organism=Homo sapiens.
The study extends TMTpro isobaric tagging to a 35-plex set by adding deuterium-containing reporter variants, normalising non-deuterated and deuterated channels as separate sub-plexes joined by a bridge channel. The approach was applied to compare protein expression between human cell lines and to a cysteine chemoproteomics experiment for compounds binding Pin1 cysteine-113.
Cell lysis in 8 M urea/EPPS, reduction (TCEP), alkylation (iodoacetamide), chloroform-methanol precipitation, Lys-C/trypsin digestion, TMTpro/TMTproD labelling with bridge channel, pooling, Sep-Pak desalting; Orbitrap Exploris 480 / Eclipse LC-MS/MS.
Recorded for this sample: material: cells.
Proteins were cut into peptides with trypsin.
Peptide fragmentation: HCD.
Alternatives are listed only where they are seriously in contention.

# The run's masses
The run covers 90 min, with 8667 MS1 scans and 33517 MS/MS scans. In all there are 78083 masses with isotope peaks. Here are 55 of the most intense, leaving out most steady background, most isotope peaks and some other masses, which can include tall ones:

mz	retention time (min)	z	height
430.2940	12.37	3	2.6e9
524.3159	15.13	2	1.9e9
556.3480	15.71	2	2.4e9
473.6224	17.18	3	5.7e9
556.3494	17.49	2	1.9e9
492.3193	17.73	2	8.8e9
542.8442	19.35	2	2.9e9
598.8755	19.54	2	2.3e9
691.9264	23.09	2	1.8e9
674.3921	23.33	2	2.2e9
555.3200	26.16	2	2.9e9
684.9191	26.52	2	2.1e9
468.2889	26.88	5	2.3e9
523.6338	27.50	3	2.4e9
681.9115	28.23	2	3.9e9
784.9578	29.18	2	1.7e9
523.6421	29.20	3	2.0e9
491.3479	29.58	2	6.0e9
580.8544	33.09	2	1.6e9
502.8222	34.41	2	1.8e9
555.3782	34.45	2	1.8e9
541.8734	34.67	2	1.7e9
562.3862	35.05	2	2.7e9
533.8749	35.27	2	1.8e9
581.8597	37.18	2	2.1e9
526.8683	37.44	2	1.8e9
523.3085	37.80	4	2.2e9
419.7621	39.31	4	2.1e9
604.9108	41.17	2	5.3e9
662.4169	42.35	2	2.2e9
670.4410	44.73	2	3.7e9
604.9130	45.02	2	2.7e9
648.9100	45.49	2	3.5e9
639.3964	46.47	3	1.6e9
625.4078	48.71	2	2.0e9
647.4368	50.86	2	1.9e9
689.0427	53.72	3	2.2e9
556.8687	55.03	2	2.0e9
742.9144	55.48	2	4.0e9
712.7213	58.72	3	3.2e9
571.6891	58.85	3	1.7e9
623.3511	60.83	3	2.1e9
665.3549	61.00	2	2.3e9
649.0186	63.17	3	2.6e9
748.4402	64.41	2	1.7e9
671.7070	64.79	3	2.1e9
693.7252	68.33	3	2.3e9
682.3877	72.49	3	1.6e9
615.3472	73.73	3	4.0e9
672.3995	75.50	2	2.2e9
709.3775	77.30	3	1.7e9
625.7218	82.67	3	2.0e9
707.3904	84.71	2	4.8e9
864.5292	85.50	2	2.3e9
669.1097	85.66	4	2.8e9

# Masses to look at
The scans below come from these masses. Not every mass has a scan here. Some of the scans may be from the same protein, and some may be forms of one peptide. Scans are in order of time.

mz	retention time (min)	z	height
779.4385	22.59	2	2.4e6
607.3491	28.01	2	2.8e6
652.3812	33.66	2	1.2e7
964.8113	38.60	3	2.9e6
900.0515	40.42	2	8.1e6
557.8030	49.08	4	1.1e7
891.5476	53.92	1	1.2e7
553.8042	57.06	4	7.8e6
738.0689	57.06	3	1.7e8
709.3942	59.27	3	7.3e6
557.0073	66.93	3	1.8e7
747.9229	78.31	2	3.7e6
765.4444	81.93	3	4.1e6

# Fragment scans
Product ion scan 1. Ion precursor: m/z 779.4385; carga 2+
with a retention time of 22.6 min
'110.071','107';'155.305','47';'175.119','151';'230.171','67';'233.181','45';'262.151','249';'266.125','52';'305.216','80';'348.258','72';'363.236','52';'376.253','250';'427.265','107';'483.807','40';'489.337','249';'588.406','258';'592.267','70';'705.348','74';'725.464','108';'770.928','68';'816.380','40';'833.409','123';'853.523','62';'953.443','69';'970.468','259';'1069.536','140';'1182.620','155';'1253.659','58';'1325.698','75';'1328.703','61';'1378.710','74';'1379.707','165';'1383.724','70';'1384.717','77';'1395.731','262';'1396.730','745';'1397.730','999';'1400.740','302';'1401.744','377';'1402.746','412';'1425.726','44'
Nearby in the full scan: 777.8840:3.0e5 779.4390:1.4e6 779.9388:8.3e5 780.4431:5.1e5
Call: [TMTpro]-ALVHQLSNESR
Estimated confidence: firm
Close rivals: none
From: Oxysterol-binding protein-related protein 3 (OSBPL3, Q9H4L5)
Identified fragments:
'110.071','107' "immonium H";'155.305','47' "unknown";'175.119','151' "y1";'230.171','67' "unknown";'233.181','45' "unknown";'262.151','249' "y2";'266.125','52' "unknown";'305.216','80' "intact tag";'348.258','72' "a1";'363.236','52' "unknown";'376.253','250' "b1";'427.265','107' "b5++";'483.807','40' "b6++";'489.337','249' "b2";'588.406','258' "b3";'592.267','70' "y5";'705.348','74' "y6";'725.464','108' "b4";'770.928','68' "p-NH3++";'816.380','40' "y7-NH3";'833.409','123' "y7";'853.523','62' "b5";'953.443','69' "y8-NH3";'970.468','259' "y8";'1069.536','140' "y9";'1182.620','155' "y10";'1253.659','58' "unknown";'1325.698','75' "unknown";'1328.703','61' "unknown";'1378.710','74' "unknown";'1379.707','165' "unknown";'1383.724','70' "unknown";'1384.717','77' "unknown";'1395.731','262' "unknown";'1396.730','745' "unknown";'1397.730','999' "unknown";'1400.740','302' "unknown";'1401.744','377' "unknown";'1402.746','412' "unknown";'1425.726','44' "unknown"

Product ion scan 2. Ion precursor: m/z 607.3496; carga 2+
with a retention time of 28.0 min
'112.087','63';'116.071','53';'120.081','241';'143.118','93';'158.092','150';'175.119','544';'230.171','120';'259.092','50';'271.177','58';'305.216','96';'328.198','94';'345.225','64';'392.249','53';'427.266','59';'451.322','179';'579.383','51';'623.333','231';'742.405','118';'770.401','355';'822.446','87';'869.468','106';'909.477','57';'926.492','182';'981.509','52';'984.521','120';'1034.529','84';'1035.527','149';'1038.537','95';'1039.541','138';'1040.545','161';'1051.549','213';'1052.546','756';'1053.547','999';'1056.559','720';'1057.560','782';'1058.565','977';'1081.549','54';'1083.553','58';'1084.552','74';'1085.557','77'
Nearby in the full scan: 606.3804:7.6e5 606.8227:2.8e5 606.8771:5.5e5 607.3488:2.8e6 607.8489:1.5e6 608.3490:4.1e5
Call: [TMTpro]-SSSGFVGLR
Estimated confidence: firm
Close rivals: none
From: Ubiquitin carboxyl-terminal hydrolase 24 (USP24, Q9UPU5)
Identified fragments:
'112.087','63' "immonium R-NH3";'116.071','53' "unknown";'120.081','241' "immonium F";'143.118','93' "unknown";'158.092','150' "y1-NH3";'175.119','544' "y1";'230.171','120' "unknown";'259.092','50' "unknown";'271.177','58' "y2-NH3";'305.216','96' "intact tag";'328.198','94' "y3-NH3";'345.225','64' "y3";'392.249','53' "b1";'427.266','59' "y4-NH3";'451.322','179' "unknown";'579.383','51' "unknown";'623.333','231' "b4";'742.405','118' "a5";'770.401','355' "b5";'822.446','87' "y8";'869.468','106' "b6";'909.477','57' "unknown";'926.492','182' "b7";'981.509','52' "unknown";'984.521','120' "unknown";'1034.529','84' "unknown";'1035.527','149' "unknown";'1038.537','95' "unknown";'1039.541','138' "unknown";'1040.545','161' "unknown";'1051.549','213' "unknown";'1052.546','756' "unknown";'1053.547','999' "unknown";'1056.559','720' "unknown";'1057.560','782' "unknown";'1058.565','977' "unknown";'1081.549','54' "unknown";'1083.553','58' "unknown";'1084.552','74' "unknown";'1085.557','77' "unknown"

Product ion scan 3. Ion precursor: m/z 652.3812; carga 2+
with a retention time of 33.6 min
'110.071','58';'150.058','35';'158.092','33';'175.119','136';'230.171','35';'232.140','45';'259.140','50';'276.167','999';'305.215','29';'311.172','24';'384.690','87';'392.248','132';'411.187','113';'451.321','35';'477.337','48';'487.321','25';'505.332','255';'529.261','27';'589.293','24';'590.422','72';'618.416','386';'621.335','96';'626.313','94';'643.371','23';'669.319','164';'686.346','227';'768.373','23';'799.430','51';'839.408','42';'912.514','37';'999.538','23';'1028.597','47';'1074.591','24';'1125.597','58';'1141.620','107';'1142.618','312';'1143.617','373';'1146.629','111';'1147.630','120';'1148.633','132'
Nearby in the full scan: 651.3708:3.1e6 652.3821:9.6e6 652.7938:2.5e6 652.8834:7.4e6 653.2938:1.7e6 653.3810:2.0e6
Call: [TMTpro]-SLLPPTDTR
Estimated confidence: firm
Close rivals: none
From: Oxysterol-binding protein-related protein 3 (OSBPL3, Q9H4L5)
Identified fragments:
'110.071','58' "unknown";'150.058','35' "unknown";'158.092','33' "y1-NH3";'175.119','136' "y1";'230.171','35' "unknown";'232.140','45' "unknown";'259.140','50' "y2-NH3";'276.167','999' "y2";'305.215','29' "intact tag";'311.172','24' "unknown";'384.690','87' "unknown";'392.248','132' "b1";'411.187','113' "internal PPTD";'451.321','35' "unknown";'477.337','48' "a2";'487.321','25' "b2-H2O";'505.332','255' "b2";'529.261','27' "unknown";'589.293','24' "y5";'590.422','72' "a3";'618.416','386' "b3";'621.335','96' "unknown";'626.313','94' "unknown";'643.371','23' "p-H2O++";'669.319','164' "y6-NH3";'686.346','227' "y6";'768.373','23' "unknown";'799.430','51' "y7";'839.408','42' "unknown";'912.514','37' "y8";'999.538','23' "unknown";'1028.597','47' "b7";'1074.591','24' "unknown";'1125.597','58' "unknown";'1141.620','107' "unknown";'1142.618','312' "unknown";'1143.617','373' "unknown";'1146.629','111' "unknown";'1147.630','120' "unknown";'1148.633','132' "unknown"

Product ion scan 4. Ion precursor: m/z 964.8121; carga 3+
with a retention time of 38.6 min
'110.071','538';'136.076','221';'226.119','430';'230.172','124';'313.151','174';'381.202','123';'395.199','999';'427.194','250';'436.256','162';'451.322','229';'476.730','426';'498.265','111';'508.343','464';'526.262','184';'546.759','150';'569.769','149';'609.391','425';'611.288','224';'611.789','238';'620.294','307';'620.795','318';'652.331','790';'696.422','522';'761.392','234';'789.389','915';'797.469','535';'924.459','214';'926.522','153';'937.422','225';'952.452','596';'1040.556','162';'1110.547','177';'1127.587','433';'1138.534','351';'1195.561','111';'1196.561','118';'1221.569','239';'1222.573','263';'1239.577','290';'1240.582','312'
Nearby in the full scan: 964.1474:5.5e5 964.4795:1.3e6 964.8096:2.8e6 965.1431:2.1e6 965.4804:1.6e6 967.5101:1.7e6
Call: [TMTpro]-MSEHYWTPQSNVSNETSTGK[TMTpro] at M+1
Estimated confidence: firm
Close rivals: none
From: Ubiquitin carboxyl-terminal hydrolase 24 (USP24, Q9UPU5)
Identified fragments:
'110.071','538' "immonium H";'136.076','221' "immonium Y";'226.119','430' "internal PQ";'230.172','124' "unknown";'313.151','174' "internal PQS";'381.202','123' "unknown";'395.199','999' "b4++";'427.194','250' "internal PQSN";'436.256','162' "b1";'451.322','229' "y1";'476.730','426' "b5++";'498.265','111' "unknown";'508.343','464' "y2";'526.262','184' "internal PQSNV";'546.759','150' "unknown";'569.769','149' "b6++";'609.391','425' "y3";'611.288','224' "b7-H2O++";'611.789','238' "b7-H2O++ M+1";'620.294','307' "b7++";'620.795','318' "b7++ M+1";'652.331','790' "b3";'696.422','522' "y4";'761.392','234' "a4";'789.389','915' "b4";'797.469','535' "y5";'924.459','214' "a5";'926.522','153' "unknown";'937.422','225' "unknown";'952.452','596' "b5";'1040.556','162' "y7";'1110.547','177' "unknown";'1127.587','433' "y8";'1138.534','351' "b6";'1195.561','111' "unknown";'1196.561','118' "unknown";'1221.569','239' "b7-H2O";'1222.573','263' "b7-H2O M+1";'1239.577','290' "b7";'1240.582','312' "b7 M+1"

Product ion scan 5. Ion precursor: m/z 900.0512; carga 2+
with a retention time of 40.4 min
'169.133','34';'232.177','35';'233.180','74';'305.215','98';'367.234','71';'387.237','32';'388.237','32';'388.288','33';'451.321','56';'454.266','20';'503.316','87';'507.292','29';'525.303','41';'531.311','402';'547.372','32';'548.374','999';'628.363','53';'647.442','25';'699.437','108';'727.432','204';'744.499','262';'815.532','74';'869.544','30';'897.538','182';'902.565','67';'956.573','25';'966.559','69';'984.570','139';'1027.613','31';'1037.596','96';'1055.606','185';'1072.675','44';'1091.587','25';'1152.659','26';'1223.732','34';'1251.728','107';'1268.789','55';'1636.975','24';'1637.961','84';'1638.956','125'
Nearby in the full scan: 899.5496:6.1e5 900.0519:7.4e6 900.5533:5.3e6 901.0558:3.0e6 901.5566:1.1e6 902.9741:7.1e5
Call: [Acetyl]-PEPVK[TMTpro]SAPVPK[TMTpro]
Estimated confidence: firm
Close rivals: none
From: Histone H2B type 1-M (H2BC14, Q99879)
Identified fragments:
'169.133','34' "unknown";'232.177','35' "unknown";'233.180','74' "unknown";'305.215','98' "intact tag";'367.234','71' "unknown";'387.237','32' "unknown";'388.237','32' "unknown";'388.288','33' "unknown";'451.321','56' "y1";'454.266','20' "unknown";'503.316','87' "unknown";'507.292','29' "unknown";'525.303','41' "unknown";'531.311','402' "unknown";'547.372','32' "unknown";'548.374','999' "y2";'628.363','53' "unknown";'647.442','25' "y3";'699.437','108' "unknown";'727.432','204' "unknown";'744.499','262' "y4";'815.532','74' "y5";'869.544','30' "a5";'897.538','182' "b5";'902.565','67' "y6";'956.573','25' "a6";'966.559','69' "b6-H2O";'984.570','139' "b6";'1027.613','31' "a7";'1037.596','96' "b7-H2O";'1055.606','185' "b7";'1072.675','44' "unknown";'1091.587','25' "unknown";'1152.659','26' "b8";'1223.732','34' "a9";'1251.728','107' "b9";'1268.789','55' "unknown";'1636.975','24' "unknown";'1637.961','84' "unknown";'1638.956','125' "unknown"

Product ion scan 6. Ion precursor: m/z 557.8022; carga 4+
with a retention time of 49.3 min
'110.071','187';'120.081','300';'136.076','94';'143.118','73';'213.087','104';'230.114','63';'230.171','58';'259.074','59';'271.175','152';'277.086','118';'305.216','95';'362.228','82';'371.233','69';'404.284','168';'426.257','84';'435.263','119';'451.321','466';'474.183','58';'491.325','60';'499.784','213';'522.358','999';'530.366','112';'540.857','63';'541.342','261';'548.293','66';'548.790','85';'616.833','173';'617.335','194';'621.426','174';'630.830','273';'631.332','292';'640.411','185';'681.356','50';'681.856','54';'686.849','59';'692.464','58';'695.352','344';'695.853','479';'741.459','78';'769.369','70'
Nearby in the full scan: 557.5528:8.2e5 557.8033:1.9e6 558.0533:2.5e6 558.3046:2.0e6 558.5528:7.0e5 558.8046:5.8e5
Call: [TMTpro]-VHVTQEDFEM[Oxidation]AVAK[TMTpro]
Estimated confidence: firm
Close rivals: none
From: 26S proteasome regulatory subunit 8 (PSMC5, P62195)
Identified fragments:
'110.071','187' "immonium H";'120.081','300' "immonium F";'136.076','94' "unknown";'143.118','73' "unknown";'213.087','104' "unknown";'230.114','63' "internal TQ";'230.171','58' "unknown";'259.074','59' "internal EM[Oxidation]-H2O";'271.175','152' "b2++";'277.086','118' "internal EM[Oxidation]";'305.216','95' "intact tag";'362.228','82' "b4-H2O++";'371.233','69' "b4++";'404.284','168' "b1";'426.257','84' "b5-H2O++";'435.263','119' "b5++";'451.321','466' "y1";'474.183','58' "internal TQED";'491.325','60' "unknown";'499.784','213' "b6++";'522.358','999' "y2";'530.366','112' "unknown";'540.857','63' "unknown";'541.342','261' "b2";'548.293','66' "b7-H2O++";'548.790','85' "b7-NH3++";'616.833','173' "unknown";'617.335','194' "unknown";'621.426','174' "y3";'630.830','273' "b8++";'631.332','292' "b8++ M+1";'640.411','185' "b3";'681.356','50' "unknown";'681.856','54' "unknown";'686.849','59' "unknown";'692.464','58' "y4";'695.352','344' "b9++";'695.853','479' "b9++ M+1";'741.459','78' "b4";'769.369','70' "unknown"

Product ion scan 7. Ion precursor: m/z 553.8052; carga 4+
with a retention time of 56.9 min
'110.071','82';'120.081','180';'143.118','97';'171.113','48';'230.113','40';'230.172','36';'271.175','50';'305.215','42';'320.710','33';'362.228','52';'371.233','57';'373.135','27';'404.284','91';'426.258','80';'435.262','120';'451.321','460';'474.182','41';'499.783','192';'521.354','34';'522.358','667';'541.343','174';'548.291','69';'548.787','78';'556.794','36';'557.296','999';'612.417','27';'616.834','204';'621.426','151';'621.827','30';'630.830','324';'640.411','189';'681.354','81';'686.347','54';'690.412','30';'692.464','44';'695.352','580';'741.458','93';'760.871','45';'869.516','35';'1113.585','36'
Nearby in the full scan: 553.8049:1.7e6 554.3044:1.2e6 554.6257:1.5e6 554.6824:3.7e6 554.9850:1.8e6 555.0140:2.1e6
Relative to scan 6, the neutral mass is about 15.99 Da lighter. Recurring here: that scan's b5++, b6++, b8++, b9++, y1, y2, y3 and y4.
Call: [TMTpro]-VHVTQEDFEMAVAK[TMTpro]
Estimated confidence: firm
Close rivals: none
From: 26S proteasome regulatory subunit 8 (PSMC5, P62195)
Identified fragments:
'110.071','82' "immonium H";'120.081','180' "immonium F";'143.118','97' "internal AV-CO";'171.113','48' "internal AV";'230.113','40' "internal TQ";'230.172','36' "unknown";'271.175','50' "b2++";'305.215','42' "intact tag";'320.710','33' "b3++";'362.228','52' "b4-H2O++";'371.233','57' "b4++";'373.135','27' "internal QED";'404.284','91' "b1";'426.258','80' "b5-H2O++";'435.262','120' "b5++";'451.321','460' "y1";'474.182','41' "internal TQED";'499.783','192' "b6++";'521.354','34' "unknown";'522.358','667' "y2";'541.343','174' "b2";'548.291','69' "b7-H2O++";'548.787','78' "b7-NH3++";'556.794','36' "unknown";'557.296','999' "b7++";'612.417','27' "a3";'616.834','204' "unknown";'621.426','151' "y3";'621.827','30' "b8-H2O++";'630.830','324' "b8++";'640.411','189' "b3";'681.354','81' "unknown";'686.347','54' "b9-H2O++";'690.412','30' "unknown";'692.464','44' "y4";'695.352','580' "b9++";'741.458','93' "b4";'760.871','45' "b10++";'869.516','35' "b5";'1113.585','36' "b7"

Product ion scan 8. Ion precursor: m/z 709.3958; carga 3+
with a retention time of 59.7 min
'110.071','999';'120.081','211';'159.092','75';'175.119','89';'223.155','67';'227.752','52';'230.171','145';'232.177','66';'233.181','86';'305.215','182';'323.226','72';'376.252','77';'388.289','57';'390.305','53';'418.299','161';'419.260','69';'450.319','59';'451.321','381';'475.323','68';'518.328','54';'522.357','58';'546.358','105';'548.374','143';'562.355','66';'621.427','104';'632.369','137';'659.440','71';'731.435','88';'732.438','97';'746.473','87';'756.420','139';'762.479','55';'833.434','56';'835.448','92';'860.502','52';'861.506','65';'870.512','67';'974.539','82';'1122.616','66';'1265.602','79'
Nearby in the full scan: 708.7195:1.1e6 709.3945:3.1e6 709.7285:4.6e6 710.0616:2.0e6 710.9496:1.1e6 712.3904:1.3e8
Call: not identified

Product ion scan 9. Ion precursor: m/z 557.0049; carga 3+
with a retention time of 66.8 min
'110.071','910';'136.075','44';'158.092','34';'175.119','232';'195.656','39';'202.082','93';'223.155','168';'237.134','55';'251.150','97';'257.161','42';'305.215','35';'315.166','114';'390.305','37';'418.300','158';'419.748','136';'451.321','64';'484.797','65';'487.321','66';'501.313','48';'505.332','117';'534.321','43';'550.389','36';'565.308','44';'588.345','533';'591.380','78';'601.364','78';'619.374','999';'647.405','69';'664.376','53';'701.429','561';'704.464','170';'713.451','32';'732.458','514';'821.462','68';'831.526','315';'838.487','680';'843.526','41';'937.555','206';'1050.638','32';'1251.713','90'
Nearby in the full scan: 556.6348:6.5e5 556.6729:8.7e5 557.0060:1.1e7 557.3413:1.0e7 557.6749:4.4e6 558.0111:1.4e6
Call: [TMTpro]-ISNIVHISNLVR
Estimated confidence: good
Close rivals: none
From: Apoptotic chromatin condensation inducer in the nucleus (ACIN1, Q9UKV3)
Identified fragments:
'110.071','910' "immonium H";'136.075','44' "unknown";'158.092','34' "y1-NH3";'175.119','232' "y1";'195.656','39' "unknown";'202.082','93' "internal SN";'223.155','168' "internal HI-CO";'237.134','55' "internal VH";'251.150','97' "internal HI";'257.161','42' "y2-NH3";'305.215','35' "intact tag";'315.166','114' "internal SNI";'390.305','37' "a1";'418.300','158' "b1";'419.748','136' "y7++";'451.321','64' "unknown";'484.797','65' "b6++";'487.321','66' "b2-H2O";'501.313','48' "y4";'505.332','117' "b2";'534.321','43' "unknown";'550.389','36' "unknown";'565.308','44' "unknown";'588.345','533' "y5";'591.380','78' "a3";'601.364','78' "b3-H2O";'619.374','999' "b3";'647.405','69' "unknown";'664.376','53' "unknown";'701.429','561' "y6";'704.464','170' "a4";'713.451','32' "unknown";'732.458','514' "b4";'821.462','68' "y7-NH3";'831.526','315' "b5";'838.487','680' "y7";'843.526','41' "unknown";'937.555','206' "y8";'1050.638','32' "y9";'1251.713','90' "y11"

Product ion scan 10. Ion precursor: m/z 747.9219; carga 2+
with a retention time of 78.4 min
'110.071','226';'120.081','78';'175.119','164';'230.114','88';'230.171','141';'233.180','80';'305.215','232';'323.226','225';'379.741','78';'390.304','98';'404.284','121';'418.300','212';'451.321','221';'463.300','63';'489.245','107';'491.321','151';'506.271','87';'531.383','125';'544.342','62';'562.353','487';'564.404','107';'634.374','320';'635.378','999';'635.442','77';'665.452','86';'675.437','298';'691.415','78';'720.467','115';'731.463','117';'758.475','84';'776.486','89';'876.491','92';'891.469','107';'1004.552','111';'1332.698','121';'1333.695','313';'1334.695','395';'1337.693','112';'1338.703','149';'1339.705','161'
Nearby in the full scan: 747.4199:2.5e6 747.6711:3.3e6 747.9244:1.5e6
Call: [TMTpro]-WLGSAGLPSFR
Estimated confidence: good
Close rivals: none
From: Breast carcinoma-amplified sequence 4 (BCAS4, Q8TDM0)
Identified fragments:
'110.071','226' "unknown";'120.081','78' "immonium F";'175.119','164' "y1";'230.114','88' "unknown";'230.171','141' "unknown";'233.180','80' "unknown";'305.215','232' "intact tag";'323.226','225' "unknown";'379.741','78' "unknown";'390.304','98' "unknown";'404.284','121' "unknown";'418.300','212' "unknown";'451.321','221' "unknown";'463.300','63' "a1";'489.245','107' "y4-NH3";'491.321','151' "unknown";'506.271','87' "y4";'531.383','125' "unknown";'544.342','62' "unknown";'562.353','487' "unknown";'564.404','107' "unknown";'634.374','320' "unknown";'635.378','999' "unknown";'635.442','77' "unknown";'665.452','86' "unknown";'675.437','298' "unknown";'691.415','78' "unknown";'720.467','115' "unknown";'731.463','117' "unknown";'758.475','84' "unknown";'776.486','89' "unknown";'876.491','92' "b6";'891.469','107' "y9";'1004.552','111' "y10";'1332.698','121' "unknown";'1333.695','313' "unknown";'1334.695','395' "unknown";'1337.693','112' "unknown";'1338.703','149' "unknown";'1339.705','161' "unknown"

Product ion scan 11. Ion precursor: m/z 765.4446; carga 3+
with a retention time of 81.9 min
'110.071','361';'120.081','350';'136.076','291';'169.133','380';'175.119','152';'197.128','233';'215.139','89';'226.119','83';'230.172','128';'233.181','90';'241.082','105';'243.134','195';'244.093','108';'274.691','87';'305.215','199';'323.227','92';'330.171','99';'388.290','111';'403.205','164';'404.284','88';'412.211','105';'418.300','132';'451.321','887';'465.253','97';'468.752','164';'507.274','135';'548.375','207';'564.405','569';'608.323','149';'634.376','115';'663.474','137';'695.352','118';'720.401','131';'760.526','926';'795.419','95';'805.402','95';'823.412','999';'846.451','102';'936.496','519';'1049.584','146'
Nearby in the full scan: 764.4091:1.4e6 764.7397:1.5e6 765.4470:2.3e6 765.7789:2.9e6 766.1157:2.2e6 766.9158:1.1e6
Call: [TMTpro]-SDTSQILEENIPVLK[TMTpro]
Estimated confidence: firm
Close rivals: none
From: Breast carcinoma-amplified sequence 4 (BCAS4, Q8TDM0)
Identified fragments:
'110.071','361' "unknown";'120.081','350' "unknown";'136.076','291' "unknown";'169.133','380' "internal PV-CO";'175.119','152' "unknown";'197.128','233' "internal PV";'215.139','89' "internal LE-CO";'226.119','83' "unknown";'230.172','128' "unknown";'233.181','90' "unknown";'241.082','105' "unknown";'243.134','195' "internal LE";'244.093','108' "internal EN";'274.691','87' "unknown";'305.215','199' "intact tag";'323.227','92' "unknown";'330.171','99' "unknown";'388.290','111' "unknown";'403.205','164' "unknown";'404.284','88' "unknown";'412.211','105' "unknown";'418.300','132' "unknown";'451.321','887' "y1";'465.253','97' "unknown";'468.752','164' "unknown";'507.274','135' "b2";'548.375','207' "unknown";'564.405','569' "y2";'608.323','149' "b3";'634.376','115' "unknown";'663.474','137' "y3";'695.352','118' "b4";'720.401','131' "unknown";'760.526','926' "y4";'795.419','95' "a5";'805.402','95' "b5-H2O";'823.412','999' "b5";'846.451','102' "unknown";'936.496','519' "b6";'1049.584','146' "b7"

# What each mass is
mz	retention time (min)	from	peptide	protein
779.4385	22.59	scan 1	[TMTpro]-ALVHQLSNESR	OSBPL3
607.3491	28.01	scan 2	[TMTpro]-SSSGFVGLR	USP24
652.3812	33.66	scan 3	[TMTpro]-SLLPPTDTR	OSBPL3
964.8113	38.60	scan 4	[TMTpro]-MSEHYWTPQSNVSNETSTGK[TMTpro] at M+1	USP24
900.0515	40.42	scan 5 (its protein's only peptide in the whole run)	[Acetyl]-PEPVK[TMTpro]SAPVPK[TMTpro]	H2BC14 (rests on one peptide)
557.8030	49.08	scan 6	[TMTpro]-VHVTQEDFEM[Oxidation]AVAK[TMTpro]	PSMC5
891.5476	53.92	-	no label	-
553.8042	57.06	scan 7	[TMTpro]-VHVTQEDFEMAVAK[TMTpro]	PSMC5
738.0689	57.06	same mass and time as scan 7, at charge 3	[TMTpro]-VHVTQEDFEMAVAK[TMTpro]	PSMC5
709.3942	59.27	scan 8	no label	-
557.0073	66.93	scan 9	[TMTpro]-ISNIVHISNLVR	ACIN1
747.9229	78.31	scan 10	[TMTpro]-WLGSAGLPSFR	BCAS4
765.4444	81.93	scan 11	[TMTpro]-SDTSQILEENIPVLK[TMTpro]	BCAS4

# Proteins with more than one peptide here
- Scans 1 and 3: 2 peptides of Oxysterol-binding protein-related protein 3 (OSBPL3, Q9H4L5). These scans cover residues 431-441 and 801-809 of its 887 residues.
- Scans 2 and 4: 2 peptides of Ubiquitin carboxyl-terminal hydrolase 24 (USP24, Q9UPU5). These scans cover residues 1684-1692 and 2535-2554 of its 2620 residues.
- Scans 10 and 11: 2 peptides of Breast carcinoma-amplified sequence 4 (BCAS4, Q8TDM0). These scans cover residues 87-101 and 152-162 of its 211 residues.